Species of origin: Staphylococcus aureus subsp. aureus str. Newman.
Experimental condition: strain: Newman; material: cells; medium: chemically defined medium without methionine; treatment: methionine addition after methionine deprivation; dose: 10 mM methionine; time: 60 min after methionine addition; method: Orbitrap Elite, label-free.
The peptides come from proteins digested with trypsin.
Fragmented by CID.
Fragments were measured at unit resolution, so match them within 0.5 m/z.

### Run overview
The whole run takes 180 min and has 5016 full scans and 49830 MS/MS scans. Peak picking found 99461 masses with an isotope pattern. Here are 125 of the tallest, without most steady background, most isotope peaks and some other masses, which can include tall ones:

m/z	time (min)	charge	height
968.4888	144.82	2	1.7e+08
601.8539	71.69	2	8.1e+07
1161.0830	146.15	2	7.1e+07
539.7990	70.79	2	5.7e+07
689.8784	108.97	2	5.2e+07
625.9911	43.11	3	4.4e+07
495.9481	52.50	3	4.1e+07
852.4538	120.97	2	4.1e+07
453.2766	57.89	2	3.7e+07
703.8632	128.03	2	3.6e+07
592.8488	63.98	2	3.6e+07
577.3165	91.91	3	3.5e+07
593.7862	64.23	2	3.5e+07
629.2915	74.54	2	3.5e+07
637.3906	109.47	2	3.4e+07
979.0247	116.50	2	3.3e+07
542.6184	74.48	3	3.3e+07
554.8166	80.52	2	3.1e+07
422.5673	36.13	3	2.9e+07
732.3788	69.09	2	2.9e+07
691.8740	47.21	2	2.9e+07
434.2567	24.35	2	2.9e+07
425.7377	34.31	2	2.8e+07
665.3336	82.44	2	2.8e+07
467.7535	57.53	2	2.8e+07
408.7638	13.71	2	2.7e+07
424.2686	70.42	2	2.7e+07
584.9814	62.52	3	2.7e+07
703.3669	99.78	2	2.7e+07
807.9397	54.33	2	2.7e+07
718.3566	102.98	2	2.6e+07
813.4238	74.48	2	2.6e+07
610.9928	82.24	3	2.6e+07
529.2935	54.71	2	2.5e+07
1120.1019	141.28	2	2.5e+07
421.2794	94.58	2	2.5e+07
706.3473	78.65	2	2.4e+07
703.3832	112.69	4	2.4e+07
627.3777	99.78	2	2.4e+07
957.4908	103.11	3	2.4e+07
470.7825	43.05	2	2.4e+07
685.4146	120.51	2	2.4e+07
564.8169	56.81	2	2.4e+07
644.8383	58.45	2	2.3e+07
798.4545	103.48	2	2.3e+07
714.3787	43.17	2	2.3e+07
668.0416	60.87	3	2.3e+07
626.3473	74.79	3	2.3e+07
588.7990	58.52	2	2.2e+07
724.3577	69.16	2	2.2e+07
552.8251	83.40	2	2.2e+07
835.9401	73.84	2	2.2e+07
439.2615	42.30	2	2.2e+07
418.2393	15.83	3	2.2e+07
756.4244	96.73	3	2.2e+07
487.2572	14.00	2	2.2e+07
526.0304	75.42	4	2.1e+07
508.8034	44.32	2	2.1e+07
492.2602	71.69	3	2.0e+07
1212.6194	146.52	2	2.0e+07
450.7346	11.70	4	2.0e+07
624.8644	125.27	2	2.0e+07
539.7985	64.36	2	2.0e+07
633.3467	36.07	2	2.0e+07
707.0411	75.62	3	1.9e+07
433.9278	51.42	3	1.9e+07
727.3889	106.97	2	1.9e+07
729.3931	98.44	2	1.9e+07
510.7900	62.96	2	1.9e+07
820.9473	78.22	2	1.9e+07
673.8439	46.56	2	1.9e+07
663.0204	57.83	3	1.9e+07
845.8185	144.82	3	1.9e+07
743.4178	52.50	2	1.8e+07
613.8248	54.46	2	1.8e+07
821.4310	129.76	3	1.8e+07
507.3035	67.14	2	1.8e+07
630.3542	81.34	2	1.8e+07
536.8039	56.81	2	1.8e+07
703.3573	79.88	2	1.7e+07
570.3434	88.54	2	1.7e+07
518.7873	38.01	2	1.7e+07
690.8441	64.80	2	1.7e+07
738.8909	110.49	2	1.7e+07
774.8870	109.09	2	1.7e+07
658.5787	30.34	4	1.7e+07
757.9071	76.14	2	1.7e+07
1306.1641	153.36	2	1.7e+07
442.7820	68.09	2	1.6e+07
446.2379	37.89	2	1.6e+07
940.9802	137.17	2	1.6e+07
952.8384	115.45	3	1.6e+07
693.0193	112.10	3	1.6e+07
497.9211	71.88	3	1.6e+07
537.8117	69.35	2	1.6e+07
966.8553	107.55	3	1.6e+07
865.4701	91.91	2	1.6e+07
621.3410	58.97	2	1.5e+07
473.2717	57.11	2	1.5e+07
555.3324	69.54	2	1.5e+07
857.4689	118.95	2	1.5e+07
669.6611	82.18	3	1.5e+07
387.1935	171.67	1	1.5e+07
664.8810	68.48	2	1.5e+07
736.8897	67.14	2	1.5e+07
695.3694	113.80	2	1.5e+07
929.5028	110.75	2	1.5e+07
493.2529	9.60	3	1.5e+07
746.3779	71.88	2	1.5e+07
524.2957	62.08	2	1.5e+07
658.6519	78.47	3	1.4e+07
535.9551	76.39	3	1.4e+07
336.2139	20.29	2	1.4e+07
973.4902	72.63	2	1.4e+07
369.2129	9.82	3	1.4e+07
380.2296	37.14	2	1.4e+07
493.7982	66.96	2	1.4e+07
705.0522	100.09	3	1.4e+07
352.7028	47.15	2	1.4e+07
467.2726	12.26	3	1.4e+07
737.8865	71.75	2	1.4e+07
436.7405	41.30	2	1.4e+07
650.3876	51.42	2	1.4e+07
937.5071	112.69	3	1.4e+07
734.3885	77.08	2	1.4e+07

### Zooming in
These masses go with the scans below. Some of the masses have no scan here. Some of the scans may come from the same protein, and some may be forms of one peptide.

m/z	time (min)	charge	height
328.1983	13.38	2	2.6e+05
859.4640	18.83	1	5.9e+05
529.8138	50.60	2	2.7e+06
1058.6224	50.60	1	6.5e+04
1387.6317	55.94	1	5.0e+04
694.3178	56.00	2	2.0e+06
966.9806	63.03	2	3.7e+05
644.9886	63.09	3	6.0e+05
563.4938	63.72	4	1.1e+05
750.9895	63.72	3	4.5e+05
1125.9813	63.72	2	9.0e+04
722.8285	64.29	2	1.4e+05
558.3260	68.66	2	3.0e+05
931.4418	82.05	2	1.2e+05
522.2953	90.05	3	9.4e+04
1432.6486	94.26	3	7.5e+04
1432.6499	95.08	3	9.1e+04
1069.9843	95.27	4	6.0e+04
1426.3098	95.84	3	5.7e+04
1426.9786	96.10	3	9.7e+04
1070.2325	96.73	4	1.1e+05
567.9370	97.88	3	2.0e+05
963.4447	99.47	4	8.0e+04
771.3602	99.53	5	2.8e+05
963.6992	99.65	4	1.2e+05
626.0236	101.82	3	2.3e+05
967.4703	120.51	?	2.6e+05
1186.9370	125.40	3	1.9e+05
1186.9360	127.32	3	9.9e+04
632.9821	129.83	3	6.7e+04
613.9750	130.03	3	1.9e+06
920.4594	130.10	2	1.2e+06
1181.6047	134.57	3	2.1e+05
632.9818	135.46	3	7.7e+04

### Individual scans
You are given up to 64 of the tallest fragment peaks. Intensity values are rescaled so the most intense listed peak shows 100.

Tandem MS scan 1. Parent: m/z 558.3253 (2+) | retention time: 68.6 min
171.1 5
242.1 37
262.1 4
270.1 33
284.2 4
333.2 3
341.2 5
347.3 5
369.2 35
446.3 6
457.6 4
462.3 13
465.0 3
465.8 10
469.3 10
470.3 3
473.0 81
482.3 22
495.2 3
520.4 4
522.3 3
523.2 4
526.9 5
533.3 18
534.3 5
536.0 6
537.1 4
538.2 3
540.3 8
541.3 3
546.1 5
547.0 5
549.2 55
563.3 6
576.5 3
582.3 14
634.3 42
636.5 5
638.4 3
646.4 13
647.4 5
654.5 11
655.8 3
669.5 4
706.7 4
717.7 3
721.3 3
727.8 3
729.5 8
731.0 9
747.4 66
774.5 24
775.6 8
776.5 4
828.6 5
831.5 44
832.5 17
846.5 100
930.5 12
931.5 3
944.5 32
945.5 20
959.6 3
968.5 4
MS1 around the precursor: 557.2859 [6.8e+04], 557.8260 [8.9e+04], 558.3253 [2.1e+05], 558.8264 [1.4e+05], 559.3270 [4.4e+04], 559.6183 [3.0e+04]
Fragment annotation: {"y3": 347.3, "y4": 462.3, "y5": 563.3, "y6": 634.3, "y7": 747.4, "y8": 846.5, "y9": 959.6, "b2": 270.1, "b3": 369.2, "b4": 482.3, "b6": 654.5, "b6-H2O": 636.5, "a2": 242.1, "a3": 341.2, "parent-H2O++": 549.2}
Putative peptide: (cam)-VLVIATDTAR (0.75)
Source protein: 3-hydroxy-3-methylglutaryl coenzyme A synthase (mvaS, A0A0H3KAI2), if the peptide is right

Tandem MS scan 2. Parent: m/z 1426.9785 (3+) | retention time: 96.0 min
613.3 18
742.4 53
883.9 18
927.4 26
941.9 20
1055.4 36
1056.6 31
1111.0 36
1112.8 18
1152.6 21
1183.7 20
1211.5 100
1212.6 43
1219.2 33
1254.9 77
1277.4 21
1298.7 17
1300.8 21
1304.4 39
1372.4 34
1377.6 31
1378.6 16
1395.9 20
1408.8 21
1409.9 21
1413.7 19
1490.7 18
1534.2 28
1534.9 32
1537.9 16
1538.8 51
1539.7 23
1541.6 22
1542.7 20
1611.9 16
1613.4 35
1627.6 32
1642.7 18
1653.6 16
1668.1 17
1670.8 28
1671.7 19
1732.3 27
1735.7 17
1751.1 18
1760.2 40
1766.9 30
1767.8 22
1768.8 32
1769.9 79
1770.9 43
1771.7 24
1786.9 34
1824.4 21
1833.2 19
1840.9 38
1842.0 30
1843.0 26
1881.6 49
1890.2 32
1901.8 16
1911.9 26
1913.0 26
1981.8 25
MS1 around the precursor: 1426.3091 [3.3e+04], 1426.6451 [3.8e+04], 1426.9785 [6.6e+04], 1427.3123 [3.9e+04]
Fragment annotation: {"y10": 1152.6, "y13": 1538.8, "y14": 1653.6, "y15": 1766.9, "y15++": 883.9, "y16": 1881.6, "y20++": 1183.7, "y21++": 1219.2, "y22++": 1254.9, "y23++": 1304.4, "y27++": 1534.2, "y29++": 1611.9, "y32++": 1768.8, "y33++": 1833.2, "y36++": 1981.8, "b13": 1300.8, "y13 isotope": 1539.7, "y15 isotope": 1767.8}
Putative peptide: MADAILEGQQGVSNEEVAAEQNIDLDEKEKSEETEATEE (0.90)
Source protein: Small ribosomal subunit protein uS2 (rpsB, A6QGF6)

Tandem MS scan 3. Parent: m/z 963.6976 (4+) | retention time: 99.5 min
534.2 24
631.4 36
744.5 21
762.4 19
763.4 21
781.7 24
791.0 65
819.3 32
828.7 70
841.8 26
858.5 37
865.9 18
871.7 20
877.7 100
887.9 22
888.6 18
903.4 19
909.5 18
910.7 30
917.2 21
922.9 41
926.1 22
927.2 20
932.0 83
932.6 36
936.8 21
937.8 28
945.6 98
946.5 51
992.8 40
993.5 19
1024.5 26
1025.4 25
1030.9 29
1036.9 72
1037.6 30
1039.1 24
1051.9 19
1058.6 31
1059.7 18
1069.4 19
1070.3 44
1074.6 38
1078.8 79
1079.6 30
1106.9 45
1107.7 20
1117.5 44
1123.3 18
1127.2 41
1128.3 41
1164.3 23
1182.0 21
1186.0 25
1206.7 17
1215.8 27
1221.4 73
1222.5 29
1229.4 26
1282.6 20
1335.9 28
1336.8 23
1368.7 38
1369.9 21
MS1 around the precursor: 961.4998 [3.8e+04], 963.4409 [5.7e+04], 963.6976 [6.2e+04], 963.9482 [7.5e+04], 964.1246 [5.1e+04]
Fragment annotation: {"y5": 631.4, "y6": 744.5, "y7": 858.5, "y8": 945.6, "y9": 1058.6, "y11": 1368.7, "y14++": 888.6, "y17++": 1078.8, "y19++": 1164.3, "y20++": 1221.4, "y27+++": 1106.9, "b4": 534.2, "b6": 762.4, "b7": 909.5, "b8": 1024.5, "b10": 1282.6, "b12++": 763.4, "b15++": 917.2, "b17++": 1039.1, "b18++": 1117.5, "b19++": 1186.0, "b25+++": 1036.9, "y8 isotope": 946.5, "y9 isotope": 1059.7, "y11 isotope": 1369.9}
Putative peptide: RFDDVEFDEEQDAVHEDR(cit)HIFYLSNIENNVR (0.65) or RFDDVEFDEEQDAVHEDRHIFYLSNIENNVR with an M+1 precursor (0.15)
Source protein: 3-hydroxy-3-methylglutaryl coenzyme A synthase (mvaS, A0A0H3KAI2), if the peptide is right

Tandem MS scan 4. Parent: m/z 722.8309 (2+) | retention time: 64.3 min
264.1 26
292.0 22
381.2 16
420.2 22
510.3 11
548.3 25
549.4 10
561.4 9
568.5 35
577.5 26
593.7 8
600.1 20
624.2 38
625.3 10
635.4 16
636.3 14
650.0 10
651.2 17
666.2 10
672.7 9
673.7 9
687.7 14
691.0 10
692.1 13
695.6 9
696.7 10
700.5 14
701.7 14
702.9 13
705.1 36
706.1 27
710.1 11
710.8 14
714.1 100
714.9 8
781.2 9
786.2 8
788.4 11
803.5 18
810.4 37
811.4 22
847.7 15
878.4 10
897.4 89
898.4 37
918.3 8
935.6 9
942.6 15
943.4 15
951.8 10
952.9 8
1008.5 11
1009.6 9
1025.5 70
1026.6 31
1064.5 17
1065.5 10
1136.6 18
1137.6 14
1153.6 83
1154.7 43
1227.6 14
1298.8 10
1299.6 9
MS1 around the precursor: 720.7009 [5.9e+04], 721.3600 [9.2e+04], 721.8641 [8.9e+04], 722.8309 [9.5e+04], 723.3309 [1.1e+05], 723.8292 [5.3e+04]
Fragment annotation: {"y3": 381.2, "y4": 510.3, "y5": 624.2, "y6": 810.4, "y7": 897.4, "y8": 1025.5, "y9": 1153.6, "y9++": 577.5, "b2": 292.0, "b3": 420.2, "b4": 548.3, "b5": 635.4, "b8": 1064.5, "b9": 1227.6, "b6-H2O": 803.5, "a2": 264.1, "parent-H2O++": 714.1, "b4 isotope": 549.4, "y5 isotope": 625.3, "y6 isotope": 811.4, "y7 isotope": 898.4, "y8 isotope": 1026.6, "b8 isotope": 1065.5, "y9 isotope": 1154.7}
Putative peptide: (cam)-SFQQSWNEYAK (0.70)
Source protein: 3-hydroxy-3-methylglutaryl coenzyme A synthase (mvaS, A0A0H3KAI2), if the peptide is right

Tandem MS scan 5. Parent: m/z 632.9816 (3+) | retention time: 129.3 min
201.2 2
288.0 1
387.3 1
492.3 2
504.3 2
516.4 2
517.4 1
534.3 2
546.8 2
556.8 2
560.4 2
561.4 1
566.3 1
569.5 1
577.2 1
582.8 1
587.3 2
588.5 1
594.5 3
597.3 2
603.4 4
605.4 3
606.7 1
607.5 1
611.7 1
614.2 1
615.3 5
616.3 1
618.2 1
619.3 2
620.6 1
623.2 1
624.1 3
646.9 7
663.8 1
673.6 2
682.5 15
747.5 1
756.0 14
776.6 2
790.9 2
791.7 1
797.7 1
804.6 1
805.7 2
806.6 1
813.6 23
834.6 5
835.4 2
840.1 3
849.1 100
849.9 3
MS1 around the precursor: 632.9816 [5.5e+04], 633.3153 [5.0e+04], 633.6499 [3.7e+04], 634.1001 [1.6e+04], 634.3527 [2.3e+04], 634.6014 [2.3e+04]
Fragment annotation: {"y8++": 546.8, "y9++": 603.4, "y10++": 646.9, "y11++": 682.5, "y12++": 756.0, "y13++": 813.6, "y14++": 849.1, "b2": 201.2, "b6": 605.4, "y9-H2O++": 594.5, "y14-H2O++": 840.1}
Putative peptide: SLADFASLC(cam)FH(cam)VPFTK (0.70)
Source protein: 3-hydroxy-3-methylglutaryl coenzyme A synthase (mvaS, A0A0H3KAI2), if the peptide is right

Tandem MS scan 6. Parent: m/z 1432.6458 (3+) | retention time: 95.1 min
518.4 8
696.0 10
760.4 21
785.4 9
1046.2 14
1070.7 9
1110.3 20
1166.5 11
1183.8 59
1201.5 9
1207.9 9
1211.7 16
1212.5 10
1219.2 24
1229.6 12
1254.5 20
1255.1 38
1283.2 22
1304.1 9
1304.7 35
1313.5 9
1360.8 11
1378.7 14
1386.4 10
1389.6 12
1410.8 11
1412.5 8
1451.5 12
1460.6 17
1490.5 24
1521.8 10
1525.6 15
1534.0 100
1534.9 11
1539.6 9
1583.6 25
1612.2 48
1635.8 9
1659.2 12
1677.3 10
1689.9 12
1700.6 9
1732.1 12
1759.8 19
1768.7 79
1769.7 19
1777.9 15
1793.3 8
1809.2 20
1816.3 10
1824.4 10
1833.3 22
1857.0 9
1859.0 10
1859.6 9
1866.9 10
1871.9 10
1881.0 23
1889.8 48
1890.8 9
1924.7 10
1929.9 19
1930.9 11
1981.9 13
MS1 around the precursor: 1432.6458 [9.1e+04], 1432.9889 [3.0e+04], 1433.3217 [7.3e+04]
Fragment annotation: {"y20++": 1183.8, "y21++": 1219.2, "y23++": 1304.1, "y26++": 1490.5, "y27++": 1534.0, "y28++": 1583.6, "y29++": 1612.2, "y32++": 1768.7, "y33++": 1833.3, "y34++": 1889.8, "y36++": 1981.9, "b5": 518.4, "b7": 760.4, "b12": 1229.6, "b23++": 1207.9, "b33++": 1809.2, "b35++": 1924.7, "y32-H2O++": 1759.8, "y33-H2O++": 1824.4, "y34-H2O++": 1881.0, "b12-H2O": 1211.7, "y22++ or y34-H2O+++": 1254.5, "b18 or b34++": 1859.6, "b12-H2O isotope": 1212.5}
Putative peptide: M(ox)ADAILEGQQGVSDEEVAAEQNIDLDEKEKSEETEATEE (0.90)
Source protein: Small ribosomal subunit protein uS2 (rpsB, A6QGF6) (or a close relative)

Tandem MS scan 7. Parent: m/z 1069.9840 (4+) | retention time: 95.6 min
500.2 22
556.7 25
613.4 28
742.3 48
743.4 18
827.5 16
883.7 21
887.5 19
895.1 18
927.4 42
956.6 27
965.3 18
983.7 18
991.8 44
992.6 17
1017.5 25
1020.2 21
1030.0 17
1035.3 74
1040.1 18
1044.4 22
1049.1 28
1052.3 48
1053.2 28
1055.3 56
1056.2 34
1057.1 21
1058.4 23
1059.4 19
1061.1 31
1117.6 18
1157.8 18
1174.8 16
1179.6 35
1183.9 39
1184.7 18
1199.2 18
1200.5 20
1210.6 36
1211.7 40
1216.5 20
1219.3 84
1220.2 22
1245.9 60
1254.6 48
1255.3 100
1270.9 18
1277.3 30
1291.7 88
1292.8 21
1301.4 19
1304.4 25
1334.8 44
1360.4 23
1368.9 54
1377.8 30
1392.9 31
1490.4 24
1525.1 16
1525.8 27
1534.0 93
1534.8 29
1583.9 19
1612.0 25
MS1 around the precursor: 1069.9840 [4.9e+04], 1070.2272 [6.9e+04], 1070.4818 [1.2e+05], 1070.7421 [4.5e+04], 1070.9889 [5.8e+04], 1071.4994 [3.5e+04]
Fragment annotation: none
Putative peptide: none found

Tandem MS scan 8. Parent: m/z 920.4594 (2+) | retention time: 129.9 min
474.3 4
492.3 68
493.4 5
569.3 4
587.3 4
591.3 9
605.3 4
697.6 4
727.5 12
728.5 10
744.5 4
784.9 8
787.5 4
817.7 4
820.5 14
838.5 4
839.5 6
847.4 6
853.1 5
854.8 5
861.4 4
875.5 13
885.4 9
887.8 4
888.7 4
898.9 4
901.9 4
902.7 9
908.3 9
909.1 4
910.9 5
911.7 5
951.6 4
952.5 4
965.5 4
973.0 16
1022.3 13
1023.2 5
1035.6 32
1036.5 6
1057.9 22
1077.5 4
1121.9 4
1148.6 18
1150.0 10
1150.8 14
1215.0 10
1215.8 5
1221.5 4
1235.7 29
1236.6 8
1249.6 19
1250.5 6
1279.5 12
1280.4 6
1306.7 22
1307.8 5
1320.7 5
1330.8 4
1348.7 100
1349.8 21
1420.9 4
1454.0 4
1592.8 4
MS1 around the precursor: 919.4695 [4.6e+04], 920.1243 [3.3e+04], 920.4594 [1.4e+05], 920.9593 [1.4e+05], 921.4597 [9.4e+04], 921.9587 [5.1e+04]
Fragment annotation: {"y4": 492.3, "y5": 591.3, "y7": 875.5, "y8": 1035.6, "y9": 1148.6, "y10": 1235.7, "y11": 1306.7, "y12++": 727.5, "y13++": 784.9, "y14++": 820.5, "b6": 605.3, "b9": 965.5, "b11": 1249.6, "b12": 1348.7, "b14": 1592.8, "y4-H2O": 474.3, "b6-H2O": 587.3, "b8-H2O": 787.5, "b12-H2O": 1330.8, "a12": 1320.7, "y4 isotope": 493.4, "y8 isotope": 1036.5, "y10 isotope": 1236.6, "b11 isotope": 1250.5, "y11 isotope": 1307.8, "b12 isotope": 1349.8}
Putative peptide: SLADFASLC(cam)FHVPFTK (0.99)
Source protein: 3-hydroxy-3-methylglutaryl coenzyme A synthase (mvaS, A0A0H3KAI2)

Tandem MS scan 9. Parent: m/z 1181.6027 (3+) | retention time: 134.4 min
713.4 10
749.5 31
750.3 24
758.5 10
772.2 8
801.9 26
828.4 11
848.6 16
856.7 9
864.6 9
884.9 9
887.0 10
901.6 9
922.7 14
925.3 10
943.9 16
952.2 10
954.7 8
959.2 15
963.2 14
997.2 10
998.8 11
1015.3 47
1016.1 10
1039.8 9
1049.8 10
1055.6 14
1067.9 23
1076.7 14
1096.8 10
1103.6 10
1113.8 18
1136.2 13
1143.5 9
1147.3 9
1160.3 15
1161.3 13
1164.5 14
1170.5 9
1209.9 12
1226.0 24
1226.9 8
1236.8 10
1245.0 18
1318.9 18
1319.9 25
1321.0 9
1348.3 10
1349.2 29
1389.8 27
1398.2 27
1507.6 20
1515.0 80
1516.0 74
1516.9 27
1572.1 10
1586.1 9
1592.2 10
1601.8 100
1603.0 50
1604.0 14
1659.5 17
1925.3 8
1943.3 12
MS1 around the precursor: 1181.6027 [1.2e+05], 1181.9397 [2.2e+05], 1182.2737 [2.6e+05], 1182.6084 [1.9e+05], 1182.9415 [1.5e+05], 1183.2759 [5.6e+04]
Fragment annotation: {"y8": 749.5, "y9": 848.6, "y11": 1076.7, "y13": 1318.9, "y15": 1515.0, "y16": 1601.8, "y19++": 952.2, "y25++": 1245.0, "b9": 1055.6, "b19++": 1015.3, "b22++": 1170.5, "b25++": 1348.3, "b26++": 1398.2, "y15 isotope": 1516.0, "y16 isotope": 1603.0}
Putative peptide: QVDPNKFLIGIGQTEMAVSPVNQDIVSMGANAAK (0.90)
Source protein: 3-hydroxy-3-methylglutaryl coenzyme A synthase (mvaS, A0A0H3KAI2)

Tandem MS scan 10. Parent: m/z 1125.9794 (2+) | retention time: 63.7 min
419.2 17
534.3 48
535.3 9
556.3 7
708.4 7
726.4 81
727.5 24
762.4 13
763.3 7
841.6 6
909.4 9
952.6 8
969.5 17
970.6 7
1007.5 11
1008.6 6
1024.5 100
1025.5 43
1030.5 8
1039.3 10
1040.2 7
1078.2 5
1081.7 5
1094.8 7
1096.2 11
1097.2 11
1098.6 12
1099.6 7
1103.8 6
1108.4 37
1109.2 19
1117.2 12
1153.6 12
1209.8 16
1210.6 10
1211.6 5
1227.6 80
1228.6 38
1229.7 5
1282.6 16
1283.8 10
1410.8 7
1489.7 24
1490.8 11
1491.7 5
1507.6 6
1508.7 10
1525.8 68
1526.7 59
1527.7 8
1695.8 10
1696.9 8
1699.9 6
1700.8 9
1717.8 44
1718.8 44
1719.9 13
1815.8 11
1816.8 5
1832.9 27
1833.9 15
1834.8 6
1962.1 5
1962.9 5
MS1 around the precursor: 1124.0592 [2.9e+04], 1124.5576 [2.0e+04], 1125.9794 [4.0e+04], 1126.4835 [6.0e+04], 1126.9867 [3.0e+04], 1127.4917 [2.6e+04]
Fragment annotation: {"y4": 556.3, "y6": 726.4, "y7": 841.6, "y8": 969.5, "y9": 1098.6, "y10": 1227.6, "y12": 1489.7, "y14": 1717.8, "b4": 534.3, "b6": 762.4, "b7": 909.4, "b8": 1024.5, "b9": 1153.6, "b10": 1282.6, "b11": 1410.8, "b12": 1525.8, "b14": 1695.8, "b16": 1962.1, "y6-H2O": 708.4, "y8-NH3": 952.6, "y9-NH3": 1081.7, "y14-H2O": 1699.9, "y14-NH3": 1700.8, "b8-NH3": 1007.5, "b12-H2O": 1507.6, "b12-NH3": 1508.7, "y3 or b3": 419.2, "b15-NH3 or y15-NH3": 1815.8, "y15 or b15": 1832.9, "parent-H2O++": 1117.2, "b4 isotope": 535.3, "y6 isotope": 727.5, "b6 isotope": 763.3, "y8 isotope": 970.6, "b8-NH3 isotope": 1008.6, "b8 isotope": 1025.5, "y9 isotope": 1099.6, "y10 isotope": 1228.6, "b10 isotope": 1283.8, "y12 isotope": 1490.8, "b12 isotope": 1526.7, "b14 isotope": 1696.9, "y14 isotope": 1718.8, "b16 isotope": 1962.9}
Putative peptide: RFDDVEFDEEQDAVHEDR (0.99)
Source protein: 3-hydroxy-3-methylglutaryl coenzyme A synthase (mvaS, A0A0H3KAI2)

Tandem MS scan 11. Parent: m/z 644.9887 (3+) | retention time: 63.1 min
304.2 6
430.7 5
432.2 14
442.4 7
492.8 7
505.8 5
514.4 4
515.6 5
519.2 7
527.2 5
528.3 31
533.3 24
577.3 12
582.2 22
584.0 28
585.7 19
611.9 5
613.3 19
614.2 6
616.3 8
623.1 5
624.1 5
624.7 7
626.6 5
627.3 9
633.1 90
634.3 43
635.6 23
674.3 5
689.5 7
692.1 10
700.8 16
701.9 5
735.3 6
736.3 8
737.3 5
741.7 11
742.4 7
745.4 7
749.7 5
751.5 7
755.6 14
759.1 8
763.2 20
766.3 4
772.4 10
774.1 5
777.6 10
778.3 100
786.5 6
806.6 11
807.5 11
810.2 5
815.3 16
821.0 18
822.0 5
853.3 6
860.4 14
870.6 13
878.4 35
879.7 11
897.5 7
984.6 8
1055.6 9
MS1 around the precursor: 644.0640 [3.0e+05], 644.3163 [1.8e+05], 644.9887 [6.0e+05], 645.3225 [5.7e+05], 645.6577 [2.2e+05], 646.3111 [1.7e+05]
Fragment annotation: {"y2": 304.2, "y3": 432.2, "y4": 533.3, "y6": 763.2, "y7": 878.4, "b4": 442.4, "b7": 755.6, "b8": 870.6, "b9": 984.6, "b9++": 492.8, "b10": 1055.6, "b10++": 528.3, "b11++": 585.7, "b13++": 700.8, "b14++": 751.5, "b15++": 815.3, "y5-H2O": 616.3, "y6-H2O": 745.4, "y7-H2O": 860.4, "b13-H2O++": 692.1, "b15-H2O++": 806.6}
Putative peptide: KALESIIDNADETTQER (0.99)
Source protein: 3-hydroxy-3-methylglutaryl coenzyme A synthase (mvaS, A0A0H3KAI2)

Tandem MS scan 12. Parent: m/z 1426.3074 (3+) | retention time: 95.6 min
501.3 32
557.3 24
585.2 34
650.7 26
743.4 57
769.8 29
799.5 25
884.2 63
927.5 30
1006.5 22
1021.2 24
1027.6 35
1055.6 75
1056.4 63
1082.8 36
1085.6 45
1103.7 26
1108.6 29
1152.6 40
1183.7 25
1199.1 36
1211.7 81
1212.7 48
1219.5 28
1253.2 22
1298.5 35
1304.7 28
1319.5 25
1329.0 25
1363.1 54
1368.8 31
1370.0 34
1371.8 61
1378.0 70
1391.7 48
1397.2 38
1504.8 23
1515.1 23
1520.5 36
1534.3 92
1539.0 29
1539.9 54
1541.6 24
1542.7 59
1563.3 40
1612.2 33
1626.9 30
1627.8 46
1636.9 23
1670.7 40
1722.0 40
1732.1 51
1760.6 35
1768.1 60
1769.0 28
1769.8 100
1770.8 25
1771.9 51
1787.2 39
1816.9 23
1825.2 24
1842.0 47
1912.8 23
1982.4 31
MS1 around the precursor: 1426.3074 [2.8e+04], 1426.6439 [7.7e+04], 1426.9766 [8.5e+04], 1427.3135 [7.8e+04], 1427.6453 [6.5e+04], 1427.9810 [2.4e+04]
Fragment annotation: {"y10": 1152.6, "y13": 1539.0, "y13++": 769.8, "y15++": 884.2, "y20++": 1183.7, "y21++": 1219.5, "y24++": 1368.8, "y29++": 1612.2, "b8": 799.5, "b9": 927.5, "b10": 1055.6, "b12": 1211.7, "b13": 1298.5, "b15": 1541.6, "b17": 1769.8, "b20++": 1021.2, "b29++": 1563.3, "y9-H2O": 1006.5, "y14-NH3": 1636.9, "b16 or b31++": 1670.7, "b10 isotope": 1056.4, "b12 isotope": 1212.7, "b17 isotope": 1770.8}
Putative peptide: M(ox)ADAILE(-h2o)GQQGVSNEEVAAEQNIDLDEKEKSEETEATEE (0.25) or M(ox)AD(-h2o)AILEGQQGVSNEEVAAEQNIDLDEKEKSEETEATEE (0.10)
Source protein: Small ribosomal subunit protein uS2 (rpsB, A6QGF6), if the peptide is right

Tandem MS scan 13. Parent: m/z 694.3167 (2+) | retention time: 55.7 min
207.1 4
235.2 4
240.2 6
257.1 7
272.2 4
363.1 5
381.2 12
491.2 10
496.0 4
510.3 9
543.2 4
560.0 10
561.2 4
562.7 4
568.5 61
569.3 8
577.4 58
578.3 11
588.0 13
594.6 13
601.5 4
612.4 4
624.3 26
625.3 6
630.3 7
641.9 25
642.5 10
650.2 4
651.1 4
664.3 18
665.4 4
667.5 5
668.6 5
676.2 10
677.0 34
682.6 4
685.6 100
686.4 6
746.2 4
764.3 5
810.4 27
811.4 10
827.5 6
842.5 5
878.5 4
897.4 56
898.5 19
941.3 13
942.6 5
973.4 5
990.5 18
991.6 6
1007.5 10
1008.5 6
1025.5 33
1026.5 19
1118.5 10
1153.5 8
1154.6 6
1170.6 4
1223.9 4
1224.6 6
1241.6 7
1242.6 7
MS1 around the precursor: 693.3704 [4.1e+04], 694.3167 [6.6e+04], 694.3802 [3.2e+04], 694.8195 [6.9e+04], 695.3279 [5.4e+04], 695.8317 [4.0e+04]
Fragment annotation: {"y3": 381.2, "y4": 510.3, "y5": 624.3, "y6": 810.4, "y7": 897.4, "y8": 1025.5, "y9++": 577.4, "b2": 235.2, "b3": 363.1, "b4": 491.2, "b5": 578.3, "b6": 764.3, "b7": 878.5, "b8": 1007.5, "b9": 1170.6, "b10": 1241.6, "y9-H2O++": 568.5, "y10-H2O++": 641.9, "b6-H2O": 746.2, "b10-NH3": 1224.6, "a2": 207.1, "parent-H2O++": 685.6, "y5 isotope": 625.3, "y6 isotope": 811.4, "y7 isotope": 898.5, "y8 isotope": 1026.5, "b10 isotope": 1242.6}
Putative peptide: SFQQSWNEYAK (0.99)
Source protein: 3-hydroxy-3-methylglutaryl coenzyme A synthase (mvaS, A0A0H3KAI2)

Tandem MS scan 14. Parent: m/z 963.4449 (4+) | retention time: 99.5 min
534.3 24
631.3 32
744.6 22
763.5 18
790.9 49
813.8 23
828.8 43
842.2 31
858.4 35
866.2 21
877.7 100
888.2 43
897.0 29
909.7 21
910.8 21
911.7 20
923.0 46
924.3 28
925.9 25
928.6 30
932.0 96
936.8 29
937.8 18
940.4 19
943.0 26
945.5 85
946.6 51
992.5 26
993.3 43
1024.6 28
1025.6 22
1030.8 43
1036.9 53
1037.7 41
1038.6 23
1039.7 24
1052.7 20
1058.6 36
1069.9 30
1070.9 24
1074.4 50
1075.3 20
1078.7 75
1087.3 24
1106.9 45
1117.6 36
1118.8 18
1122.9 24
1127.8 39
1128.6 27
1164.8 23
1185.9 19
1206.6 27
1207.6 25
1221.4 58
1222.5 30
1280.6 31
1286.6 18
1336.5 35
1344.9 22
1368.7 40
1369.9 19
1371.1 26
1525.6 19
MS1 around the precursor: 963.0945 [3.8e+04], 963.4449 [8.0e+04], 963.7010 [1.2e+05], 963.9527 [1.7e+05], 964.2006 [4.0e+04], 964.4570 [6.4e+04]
Against scan 10, the neutral mass is about 1599.81 Da heavier. Shared peaks include that scan's b4, b8 and b12.
Fragment annotation: {"y5": 631.3, "y6": 744.6, "y7": 858.4, "y9": 1058.6, "y11": 1368.7, "y14++": 888.2, "y17++": 1078.7, "y27+++": 1106.9, "b4": 534.3, "b8": 1024.6, "b12": 1525.6, "b12++": 763.5, "b19++": 1185.9, "b19+++": 790.9, "b21+++": 877.7, "b22+++": 932.0, "b26+++": 1074.4, "y8 or y15++": 945.5, "y20++ or y10": 1221.4, "b8 isotope": 1025.6, "y11 isotope": 1369.9}
Putative peptide: RFDDVEFDEEQDAVHEDRHIFYLSNIENNVR (0.99)
Source protein: 3-hydroxy-3-methylglutaryl coenzyme A synthase (mvaS, A0A0H3KAI2)

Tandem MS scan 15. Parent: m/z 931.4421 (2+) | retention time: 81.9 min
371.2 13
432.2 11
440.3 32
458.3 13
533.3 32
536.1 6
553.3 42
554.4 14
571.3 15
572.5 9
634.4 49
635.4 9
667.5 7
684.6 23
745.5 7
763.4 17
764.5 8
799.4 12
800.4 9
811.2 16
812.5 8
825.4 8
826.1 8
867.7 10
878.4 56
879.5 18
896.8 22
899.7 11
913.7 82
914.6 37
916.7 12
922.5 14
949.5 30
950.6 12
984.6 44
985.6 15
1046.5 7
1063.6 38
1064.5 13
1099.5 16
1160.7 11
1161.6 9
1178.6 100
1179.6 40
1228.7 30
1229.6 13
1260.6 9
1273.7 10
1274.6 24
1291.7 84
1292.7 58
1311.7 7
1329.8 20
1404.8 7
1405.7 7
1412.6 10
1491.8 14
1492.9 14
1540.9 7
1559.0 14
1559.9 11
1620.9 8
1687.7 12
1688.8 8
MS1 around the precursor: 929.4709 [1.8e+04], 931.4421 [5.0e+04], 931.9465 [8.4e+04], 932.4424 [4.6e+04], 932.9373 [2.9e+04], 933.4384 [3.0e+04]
Compared with scan 11, this peptide measures about 71.07 Da lighter. Recurring here: that scan's y3, y4, y6 and y7. Shifted by that mass: scan 11's b4 to 371.2 (b3 here), b7 to 684.6 (b6 here), b8 to 799.4 (b7 here), b9 to 913.7 (b8 here), b10 to 984.6 (b9 here).
Fragment annotation: {"y3": 432.2, "y4": 533.3, "y5": 634.4, "y6": 763.4, "y7": 878.4, "y8": 949.5, "y9": 1063.6, "y10": 1178.6, "y11": 1291.7, "y12": 1404.8, "y13": 1491.8, "y14": 1620.9, "y14++": 811.2, "y15++": 867.7, "b3": 371.2, "b4": 458.3, "b5": 571.3, "b6": 684.6, "b7": 799.4, "b8": 913.7, "b9": 984.6, "b10": 1099.5, "b11": 1228.7, "b12": 1329.8, "b14": 1559.0, "b15": 1687.7, "y6-H2O": 745.5, "y9-NH3": 1046.5, "y10-H2O": 1160.7, "y11-H2O": 1273.7, "y11-NH3": 1274.6, "b4-H2O": 440.3, "b5-H2O": 553.3, "b6-NH3": 667.5, "b12-H2O": 1311.7, "b14-H2O": 1540.9, "parent-H2O++": 922.5, "b5-H2O isotope": 554.4, "y5 isotope": 635.4, "y6 isotope": 764.5, "y7 isotope": 879.5, "b8 isotope": 914.6, "y8 isotope": 950.6, "b9 isotope": 985.6, "y9 isotope": 1064.5, "y10-H2O isotope": 1161.6, "y10 isotope": 1179.6, "b11 isotope": 1229.6, "y11 isotope": 1292.7, "y12 isotope": 1405.7, "y13 isotope": 1492.9, "b14 isotope": 1559.9, "b15 isotope": 1688.8}
Putative peptide: (cam)-ALESIIDNADETTQER (0.90)
Source protein: 3-hydroxy-3-methylglutaryl coenzyme A synthase (mvaS, A0A0H3KAI2)

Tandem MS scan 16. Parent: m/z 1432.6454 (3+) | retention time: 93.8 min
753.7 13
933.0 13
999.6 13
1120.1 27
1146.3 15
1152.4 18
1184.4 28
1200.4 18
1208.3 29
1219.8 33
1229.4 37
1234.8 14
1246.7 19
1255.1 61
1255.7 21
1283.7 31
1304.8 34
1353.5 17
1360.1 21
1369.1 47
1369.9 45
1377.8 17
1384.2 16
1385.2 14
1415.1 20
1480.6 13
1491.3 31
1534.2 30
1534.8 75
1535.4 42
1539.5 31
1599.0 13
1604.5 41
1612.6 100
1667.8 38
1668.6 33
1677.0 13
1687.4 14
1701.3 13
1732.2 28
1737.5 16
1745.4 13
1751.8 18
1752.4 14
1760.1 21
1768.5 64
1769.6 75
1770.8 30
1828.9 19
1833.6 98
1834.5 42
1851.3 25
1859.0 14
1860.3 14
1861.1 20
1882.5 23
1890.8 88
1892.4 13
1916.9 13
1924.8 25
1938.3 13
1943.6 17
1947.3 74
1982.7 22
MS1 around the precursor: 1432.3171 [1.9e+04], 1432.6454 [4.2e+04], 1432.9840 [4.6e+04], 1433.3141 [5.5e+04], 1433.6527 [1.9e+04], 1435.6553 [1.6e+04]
Same precursor as scan 6. Shared peaks include that scan's b12, b23++, b35++, y27++, y29++, y32++ and y33++.
Fragment annotation: {"y10": 1152.4, "y27++": 1534.2, "y29++": 1612.6, "y32++": 1768.5, "y33++": 1833.6, "b12": 1229.4, "b23++": 1208.3, "b35++": 1924.8}
Putative peptide: M(ox)ADAILEGQQGVSDEEVAAEQNIDLDEKEKSEETEATEE (0.60)
Source protein: Small ribosomal subunit protein uS2 (rpsB, A6QGF6) (or a close relative), if the peptide is right

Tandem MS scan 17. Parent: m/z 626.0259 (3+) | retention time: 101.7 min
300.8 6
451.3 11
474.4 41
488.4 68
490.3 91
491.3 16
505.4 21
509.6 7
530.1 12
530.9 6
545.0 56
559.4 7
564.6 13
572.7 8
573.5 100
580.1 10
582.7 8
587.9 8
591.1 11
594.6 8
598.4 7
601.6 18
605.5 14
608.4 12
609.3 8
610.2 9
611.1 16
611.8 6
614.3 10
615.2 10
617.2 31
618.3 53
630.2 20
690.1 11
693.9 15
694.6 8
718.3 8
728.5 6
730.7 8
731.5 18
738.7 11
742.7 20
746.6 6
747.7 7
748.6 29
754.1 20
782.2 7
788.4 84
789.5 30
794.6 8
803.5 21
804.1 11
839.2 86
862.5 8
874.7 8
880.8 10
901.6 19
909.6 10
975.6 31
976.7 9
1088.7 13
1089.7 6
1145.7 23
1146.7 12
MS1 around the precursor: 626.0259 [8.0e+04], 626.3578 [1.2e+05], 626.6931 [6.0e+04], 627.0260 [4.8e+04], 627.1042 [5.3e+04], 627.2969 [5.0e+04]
Fragment annotation: {"y4": 490.3, "y5": 618.3, "y6": 731.5, "y7": 788.4, "y8": 901.6, "y8++": 451.3, "y12++": 690.1, "y13++": 754.1, "y14++": 803.5, "y15++": 839.2, "y16++": 874.7, "b7": 748.6, "b8": 862.5, "b9": 975.6, "b9++": 488.4, "b10": 1088.7, "b10++": 545.0, "b11": 1145.7, "b11++": 573.5, "b12++": 630.2, "b13++": 693.9, "b14++": 742.7, "y4 isotope": 491.3, "y7 isotope": 789.5, "b9 isotope": 976.7, "b10 isotope": 1089.7, "b11 isotope": 1146.7}
Putative peptide: (cam)-AAAVQIHNLLGIQPFAR (0.70)
Source protein: 3-hydroxy-3-methylglutaryl coenzyme A synthase (mvaS, A0A0H3KAI2), if the peptide is right

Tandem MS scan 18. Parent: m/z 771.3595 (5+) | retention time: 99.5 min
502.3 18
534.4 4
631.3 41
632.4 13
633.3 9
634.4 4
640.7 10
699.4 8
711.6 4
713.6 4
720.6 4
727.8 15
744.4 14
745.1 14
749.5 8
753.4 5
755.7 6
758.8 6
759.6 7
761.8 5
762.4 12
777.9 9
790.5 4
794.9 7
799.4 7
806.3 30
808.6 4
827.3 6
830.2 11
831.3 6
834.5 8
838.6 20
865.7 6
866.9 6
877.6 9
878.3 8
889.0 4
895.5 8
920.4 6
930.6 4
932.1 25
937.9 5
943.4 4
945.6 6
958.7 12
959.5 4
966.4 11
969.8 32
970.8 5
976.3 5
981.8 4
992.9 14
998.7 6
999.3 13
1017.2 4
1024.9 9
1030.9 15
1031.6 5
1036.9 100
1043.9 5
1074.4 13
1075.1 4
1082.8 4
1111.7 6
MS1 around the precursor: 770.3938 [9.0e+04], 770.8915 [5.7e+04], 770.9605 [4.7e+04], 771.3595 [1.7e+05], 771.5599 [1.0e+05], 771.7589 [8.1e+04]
Fragment annotation: {"y4": 502.3, "y5": 631.3, "y6": 744.4, "b4": 534.4, "b6": 762.4, "b18+++": 745.1, "b21+++": 877.6, "b22+++": 932.1, "b23+++": 969.8, "b25+++": 1036.9, "b26+++": 1074.4, "y5 isotope": 632.4}
Putative peptide: RFDDVEFDEEQDAVHEDRHIFYLSNIENNVR with an M+2 precursor (0.60) or RFDDVEFDEEQ(deam)DAVHEDRHIFYLSNIENNVR with an M+1 precursor (0.20) or RFDDVEFDEEQDAVHEDRHIFYLSN(deam)IENNVR with an M+1 precursor (0.05)
Source protein: 3-hydroxy-3-methylglutaryl coenzyme A synthase (mvaS, A0A0H3KAI2)

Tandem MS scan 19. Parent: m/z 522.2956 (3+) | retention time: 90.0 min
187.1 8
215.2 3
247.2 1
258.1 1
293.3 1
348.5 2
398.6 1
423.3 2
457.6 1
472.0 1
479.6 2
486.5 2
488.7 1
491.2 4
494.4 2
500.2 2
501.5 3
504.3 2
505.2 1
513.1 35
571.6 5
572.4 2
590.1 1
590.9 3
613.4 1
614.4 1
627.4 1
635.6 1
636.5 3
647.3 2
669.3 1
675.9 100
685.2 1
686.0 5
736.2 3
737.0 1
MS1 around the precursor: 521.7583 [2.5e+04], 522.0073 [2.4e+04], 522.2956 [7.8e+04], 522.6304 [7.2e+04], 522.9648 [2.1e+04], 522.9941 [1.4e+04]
Fragment annotation: {"y9++": 590.9, "y10++": 647.3, "y11++": 675.9, "b2": 215.2, "a2": 187.1}
Putative peptide: TIGIDK(cam)INFYVPK (0.15) or TLGIDK(cam)INFYVPK (0.15)
Source protein: 3-hydroxy-3-methylglutaryl coenzyme A synthase (mvaS, A0A0H3KAI2), if the peptide is right

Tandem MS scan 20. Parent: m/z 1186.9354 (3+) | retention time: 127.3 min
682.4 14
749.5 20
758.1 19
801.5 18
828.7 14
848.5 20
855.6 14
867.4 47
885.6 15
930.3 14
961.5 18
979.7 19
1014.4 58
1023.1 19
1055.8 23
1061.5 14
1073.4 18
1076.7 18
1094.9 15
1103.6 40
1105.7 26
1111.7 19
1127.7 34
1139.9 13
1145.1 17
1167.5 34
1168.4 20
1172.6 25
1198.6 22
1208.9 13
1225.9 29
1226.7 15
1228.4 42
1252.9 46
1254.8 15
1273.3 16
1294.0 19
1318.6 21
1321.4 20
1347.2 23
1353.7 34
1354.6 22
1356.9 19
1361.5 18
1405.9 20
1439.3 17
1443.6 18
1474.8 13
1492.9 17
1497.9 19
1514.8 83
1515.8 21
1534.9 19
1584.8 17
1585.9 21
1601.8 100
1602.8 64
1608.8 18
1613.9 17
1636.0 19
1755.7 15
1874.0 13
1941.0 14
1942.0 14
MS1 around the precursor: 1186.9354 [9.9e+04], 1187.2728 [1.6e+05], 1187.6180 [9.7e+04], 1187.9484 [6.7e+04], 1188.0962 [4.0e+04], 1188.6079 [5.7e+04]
Compared with scan 9, this peptide measures about 16.00 Da heavier. Shared peaks include that scan's y8, y9, y11, y13, y15 and y16. Moved by the same mass, divided by the ion's charge: that scan's b19++ to 1023.1, b26++ to 1405.9, y25++ to 1252.9.
Fragment annotation: {"y8": 749.5, "y9": 848.5, "y10": 961.5, "y11": 1076.7, "y13": 1318.6, "y15": 1514.8, "y15++": 758.1, "y16": 1601.8, "y23++": 1167.5, "y25++": 1252.9, "y28++": 1439.3, "y31++": 1608.8, "b6": 682.4, "b11": 1225.9, "b17++": 930.3, "b18++": 979.7, "b19++": 1023.1, "b26++": 1405.9, "b31++": 1636.0, "y16-NH3": 1584.8, "b18-NH3": 1941.0, "a7 or y16++": 801.5, "b11 isotope": 1226.7, "y15 isotope": 1515.8, "y16 isotope": 1602.8, "b18-NH3 isotope": 1942.0}
Putative peptide: QVDPNKFLIGIGQTEM(ox)AVSPVNQDIVSMGANAAK (0.90)
Source protein: 3-hydroxy-3-methylglutaryl coenzyme A synthase (mvaS, A0A0H3KAI2)

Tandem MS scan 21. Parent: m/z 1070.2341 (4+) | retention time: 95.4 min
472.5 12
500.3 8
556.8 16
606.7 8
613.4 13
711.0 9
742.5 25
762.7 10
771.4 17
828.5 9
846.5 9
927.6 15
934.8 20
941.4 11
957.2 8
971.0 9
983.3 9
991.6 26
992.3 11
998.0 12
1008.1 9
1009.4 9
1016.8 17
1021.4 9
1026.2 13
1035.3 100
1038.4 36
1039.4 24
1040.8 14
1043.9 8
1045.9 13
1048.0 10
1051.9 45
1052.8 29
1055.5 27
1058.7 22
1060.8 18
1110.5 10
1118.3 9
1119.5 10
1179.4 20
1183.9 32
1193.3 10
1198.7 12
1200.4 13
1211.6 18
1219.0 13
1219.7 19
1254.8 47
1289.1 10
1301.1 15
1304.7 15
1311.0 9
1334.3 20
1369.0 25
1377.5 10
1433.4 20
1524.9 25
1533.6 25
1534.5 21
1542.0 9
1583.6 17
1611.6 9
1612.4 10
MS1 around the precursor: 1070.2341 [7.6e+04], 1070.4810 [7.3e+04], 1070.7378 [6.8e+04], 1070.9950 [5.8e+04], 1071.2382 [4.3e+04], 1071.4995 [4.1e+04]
Against scan 6, the neutral mass is about 18.01 Da lighter. Shared peaks include scan 6's y20++, y21++ and y29++. Shifted by that mass: that scan's b5 to 500.3, b7 to 742.5, b12 to 1211.6.
Fragment annotation: {"y17++": 998.0, "y19++": 1119.5, "y20++": 1183.9, "y21++": 1219.0, "y22++": 1254.8, "y24++": 1369.0, "y25++": 1433.4, "y29++": 1612.4, "b5": 500.3, "b6": 613.4, "b7": 742.5, "b9": 927.6, "b10": 1055.5, "b12": 1211.6, "b19++": 957.2, "b20++": 1021.4}
Putative peptide: M(ox)AD(-h2o)AILEGQQGVSDEEVAAEQNIDLDEKEKSEETEATEE (0.65) or M(ox)ADAILE(-h2o)GQQGVSDEEVAAEQNIDLDEKEKSEETEATEE (0.15)
Source protein: Small ribosomal subunit protein uS2 (rpsB, A6QGF6) (or a close relative)

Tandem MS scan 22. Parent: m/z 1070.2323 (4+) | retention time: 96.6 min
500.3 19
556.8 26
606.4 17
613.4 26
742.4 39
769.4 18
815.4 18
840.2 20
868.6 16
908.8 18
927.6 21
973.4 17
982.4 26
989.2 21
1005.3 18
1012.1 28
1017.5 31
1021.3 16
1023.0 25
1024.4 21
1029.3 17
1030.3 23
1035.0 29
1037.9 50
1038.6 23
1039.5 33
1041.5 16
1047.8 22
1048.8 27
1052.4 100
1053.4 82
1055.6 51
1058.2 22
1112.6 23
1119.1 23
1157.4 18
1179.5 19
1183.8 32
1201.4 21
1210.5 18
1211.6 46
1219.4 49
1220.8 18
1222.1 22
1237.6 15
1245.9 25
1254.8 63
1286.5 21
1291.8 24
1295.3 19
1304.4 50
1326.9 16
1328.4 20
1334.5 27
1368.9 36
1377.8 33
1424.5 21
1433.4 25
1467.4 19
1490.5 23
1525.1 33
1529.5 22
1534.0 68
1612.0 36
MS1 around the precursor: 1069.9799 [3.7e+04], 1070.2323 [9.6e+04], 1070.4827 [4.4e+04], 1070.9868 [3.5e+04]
Against scan 6, this peptide measures about 18.02 Da lighter. Recurring here: that scan's y20++, y21++, y23++ and y27++. Shifted by that mass: scan 6's b5 to 500.3, b7 to 742.4, b12 to 1211.6.
Fragment annotation: {"y9": 1024.4, "y19++": 1119.1, "y20++": 1183.8, "y21++": 1219.4, "y22++": 1254.8, "y23++": 1304.4, "y24++": 1368.9, "y25++": 1433.4, "y27++": 1534.0, "b5": 500.3, "b6": 613.4, "b7": 742.4, "b9": 927.6, "b10": 1055.6, "b11": 1112.6, "b12": 1211.6, "y38+++ or b38+++": 1377.8, "b28-H2O++ or y26++": 1490.5}
Putative peptide: M(ox)AD(-h2o)AILEGQQGVSDEEVAAEQNIDLDEKEKSEETEATEE (0.65) or M(ox)ADAILE(-h2o)GQQGVSDEEVAAEQNIDLDEKEKSEETEATEE (0.15)
Source protein: Small ribosomal subunit protein uS2 (rpsB, A6QGF6) (or a close relative)

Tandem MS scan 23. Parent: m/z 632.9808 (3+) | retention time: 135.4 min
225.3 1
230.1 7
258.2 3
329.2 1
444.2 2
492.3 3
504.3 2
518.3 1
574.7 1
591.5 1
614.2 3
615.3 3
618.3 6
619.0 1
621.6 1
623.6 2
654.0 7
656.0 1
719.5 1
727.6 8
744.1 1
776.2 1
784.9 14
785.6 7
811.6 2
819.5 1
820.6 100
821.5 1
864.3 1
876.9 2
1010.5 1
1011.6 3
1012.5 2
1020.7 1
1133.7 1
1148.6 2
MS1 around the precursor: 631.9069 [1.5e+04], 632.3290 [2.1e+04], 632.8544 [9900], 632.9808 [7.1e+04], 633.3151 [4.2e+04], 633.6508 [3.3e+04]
Relative to scan 8, the neutral mass is about 57.02 Da heavier. The peaks in common include scan 8's y4, y9, y12++, y13++ and y14++.
Fragment annotation: {"y4": 492.3, "y9": 1148.6, "y10++": 618.3, "y12++": 727.6, "y13++": 784.9, "y14++": 820.6, "b2": 258.2}
Putative peptide: (cam)-SLADFASLC(cam)FHVPFTK (0.85)
Source protein: 3-hydroxy-3-methylglutaryl coenzyme A synthase (mvaS, A0A0H3KAI2)

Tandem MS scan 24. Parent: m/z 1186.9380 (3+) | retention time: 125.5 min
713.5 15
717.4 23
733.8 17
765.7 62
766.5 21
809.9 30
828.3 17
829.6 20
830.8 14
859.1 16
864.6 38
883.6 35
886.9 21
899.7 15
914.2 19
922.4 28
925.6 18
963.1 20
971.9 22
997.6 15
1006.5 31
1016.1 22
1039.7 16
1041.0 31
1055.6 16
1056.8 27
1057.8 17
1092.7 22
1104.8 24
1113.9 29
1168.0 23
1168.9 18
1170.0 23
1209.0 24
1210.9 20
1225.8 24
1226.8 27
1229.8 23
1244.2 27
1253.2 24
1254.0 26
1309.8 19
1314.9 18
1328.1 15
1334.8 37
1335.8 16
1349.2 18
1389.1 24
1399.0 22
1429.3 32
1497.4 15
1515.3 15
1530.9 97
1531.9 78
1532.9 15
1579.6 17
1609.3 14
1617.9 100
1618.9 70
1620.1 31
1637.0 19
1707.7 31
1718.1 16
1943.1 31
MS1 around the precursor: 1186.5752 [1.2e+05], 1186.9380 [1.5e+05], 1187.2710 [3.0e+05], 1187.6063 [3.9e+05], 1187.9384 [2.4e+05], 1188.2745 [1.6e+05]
Compared with scan 9, the neutral mass is about 16.01 Da heavier. Shifted by that mass: that scan's y9 to 864.6, y11 to 1092.7, y13 to 1334.8, y15 to 1530.9, y16 to 1617.9.
Fragment annotation: {"y9": 864.6, "y11": 1092.7, "y13": 1334.8, "y14++": 717.4, "y15": 1530.9, "y16": 1617.9, "y16++": 809.9, "y17++": 859.1, "y23++": 1168.0, "y30+++": 1041.0, "b7": 829.6, "b11": 1225.8, "b17++": 922.4, "b18++": 971.9, "b8-NH3": 925.6, "b26-H2O++": 1389.1, "y13 isotope": 1335.8, "y15 isotope": 1531.9, "y16 isotope": 1618.9}
Putative peptide: QVDPNKFLIGIGQTEMAVSPVNQDIVSM(ox)GANAAK (0.90)
Source protein: 3-hydroxy-3-methylglutaryl coenzyme A synthase (mvaS, A0A0H3KAI2)

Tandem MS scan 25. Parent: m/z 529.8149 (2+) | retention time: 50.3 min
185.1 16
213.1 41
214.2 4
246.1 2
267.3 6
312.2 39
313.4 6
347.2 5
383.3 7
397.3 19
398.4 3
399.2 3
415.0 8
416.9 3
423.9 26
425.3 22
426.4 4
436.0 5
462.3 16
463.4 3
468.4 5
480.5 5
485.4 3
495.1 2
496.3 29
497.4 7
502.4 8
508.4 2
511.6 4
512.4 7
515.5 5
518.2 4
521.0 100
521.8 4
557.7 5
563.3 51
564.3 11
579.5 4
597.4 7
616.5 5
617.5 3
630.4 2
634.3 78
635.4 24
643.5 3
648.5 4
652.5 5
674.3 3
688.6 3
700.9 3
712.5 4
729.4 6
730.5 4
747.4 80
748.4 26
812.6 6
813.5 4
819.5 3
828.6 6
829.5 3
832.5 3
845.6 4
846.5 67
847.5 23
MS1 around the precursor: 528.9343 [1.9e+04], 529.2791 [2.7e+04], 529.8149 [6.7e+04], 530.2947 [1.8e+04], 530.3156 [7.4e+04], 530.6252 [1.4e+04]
Fragment annotation: {"y2": 246.1, "y3": 347.2, "y4": 462.3, "y5": 563.3, "y6": 634.3, "y7": 747.4, "y8": 846.5, "y8++": 423.9, "b2": 213.1, "b3": 312.2, "b4": 425.3, "b5": 496.3, "b6": 597.4, "b7": 712.5, "b8": 813.5, "y7-H2O": 729.4, "y8-H2O": 828.6, "y8-H2O++": 415.0, "b6-H2O": 579.5, "a2": 185.1, "a4": 397.3, "parent-H2O++": 521.0, "b4 isotope": 426.4, "y4 isotope": 463.4, "b5 isotope": 497.4, "y5 isotope": 564.3, "y6 isotope": 635.4, "y7 isotope": 748.4, "y8 isotope": 847.5}
Putative peptide: VLVIATDTAR (0.99)
Source protein: 3-hydroxy-3-methylglutaryl coenzyme A synthase (mvaS, A0A0H3KAI2)

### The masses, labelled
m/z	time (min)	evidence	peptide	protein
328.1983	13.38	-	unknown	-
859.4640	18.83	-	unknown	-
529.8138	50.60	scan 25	VLVIATDTAR	mvaS
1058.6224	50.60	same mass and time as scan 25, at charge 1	VLVIATDTAR	mvaS
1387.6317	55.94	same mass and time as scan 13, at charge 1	SFQQSWNEYAK	mvaS
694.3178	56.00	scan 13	SFQQSWNEYAK	mvaS
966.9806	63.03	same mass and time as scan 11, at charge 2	KALESIIDNADETTQER	mvaS
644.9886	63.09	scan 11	KALESIIDNADETTQER	mvaS
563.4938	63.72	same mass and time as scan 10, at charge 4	RFDDVEFDEEQDAVHEDR	mvaS
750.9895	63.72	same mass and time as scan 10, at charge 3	RFDDVEFDEEQDAVHEDR	mvaS
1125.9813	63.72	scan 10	RFDDVEFDEEQDAVHEDR	mvaS
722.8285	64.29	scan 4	(cam)-SFQQSWNEYAK (uncertain)	mvaS, if the peptide is right
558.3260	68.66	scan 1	(cam)-VLVIATDTAR (uncertain)	mvaS, if the peptide is right
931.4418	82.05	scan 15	(cam)-ALESIIDNADETTQER	mvaS
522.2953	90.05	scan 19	TIGIDK(cam)INFYVPK (only a guess)	mvaS, if the peptide is right
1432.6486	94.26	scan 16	M(ox)ADAILEGQQGVSDEEVAAEQNIDLDEKEKSEETEATEE (uncertain)	rpsB (or a close relative), if the peptide is right
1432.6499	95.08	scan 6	M(ox)ADAILEGQQGVSDEEVAAEQNIDLDEKEKSEETEATEE	rpsB (or a close relative)
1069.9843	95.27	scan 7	unknown	-
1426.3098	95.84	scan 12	M(ox)ADAILE(-h2o)GQQGVSNEEVAAEQNIDLDEKEKSEETEATEE (only a guess)	rpsB, if the peptide is right
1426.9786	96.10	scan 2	MADAILEGQQGVSNEEVAAEQNIDLDEKEKSEETEATEE	rpsB
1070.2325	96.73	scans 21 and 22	M(ox)AD(-h2o)AILEGQQGVSDEEVAAEQNIDLDEKEKSEETEATEE (site uncertain)	rpsB (or a close relative)
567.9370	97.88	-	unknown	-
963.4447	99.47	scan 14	RFDDVEFDEEQDAVHEDRHIFYLSNIENNVR	mvaS
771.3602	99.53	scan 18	RFDDVEFDEEQDAVHEDRHIFYLSNIENNVR with an M+2 precursor (uncertain)	mvaS
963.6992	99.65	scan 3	RFDDVEFDEEQDAVHEDR(cit)HIFYLSNIENNVR (uncertain)	mvaS, if the peptide is right
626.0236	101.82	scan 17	(cam)-AAAVQIHNLLGIQPFAR (uncertain)	mvaS, if the peptide is right
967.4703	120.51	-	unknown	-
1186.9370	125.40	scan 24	QVDPNKFLIGIGQTEMAVSPVNQDIVSM(ox)GANAAK	mvaS
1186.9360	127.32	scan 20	QVDPNKFLIGIGQTEM(ox)AVSPVNQDIVSMGANAAK	mvaS
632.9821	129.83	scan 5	SLADFASLC(cam)FH(cam)VPFTK (uncertain)	mvaS, if the peptide is right
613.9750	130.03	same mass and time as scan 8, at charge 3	SLADFASLC(cam)FHVPFTK	mvaS
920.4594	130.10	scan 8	SLADFASLC(cam)FHVPFTK	mvaS
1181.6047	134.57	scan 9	QVDPNKFLIGIGQTEMAVSPVNQDIVSMGANAAK	mvaS
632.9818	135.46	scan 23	(cam)-SLADFASLC(cam)FHVPFTK	mvaS

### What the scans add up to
- Scans 2, 6, 21 and 22: 2 peptides of Small ribosomal subunit protein uS2 (rpsB, A6QGF6). These scans cover residues 217-255 of its 255 residues. 1 of the peptides could also come from a close relative. Scans 12 and 16 may belong here too.
- Scans 8, 9, 10, 11, 13, 14, 15, 18, 20, 23, 24 and 25: 8 peptides of 3-hydroxy-3-methylglutaryl coenzyme A synthase (mvaS, A0A0H3KAI2). These scans cover residues 27-60, 133-142, 208-218, 223-238, 242-258 and 352-382 of its 388 residues. Scans 1, 3, 4, 5, 17 and 19 may belong here too.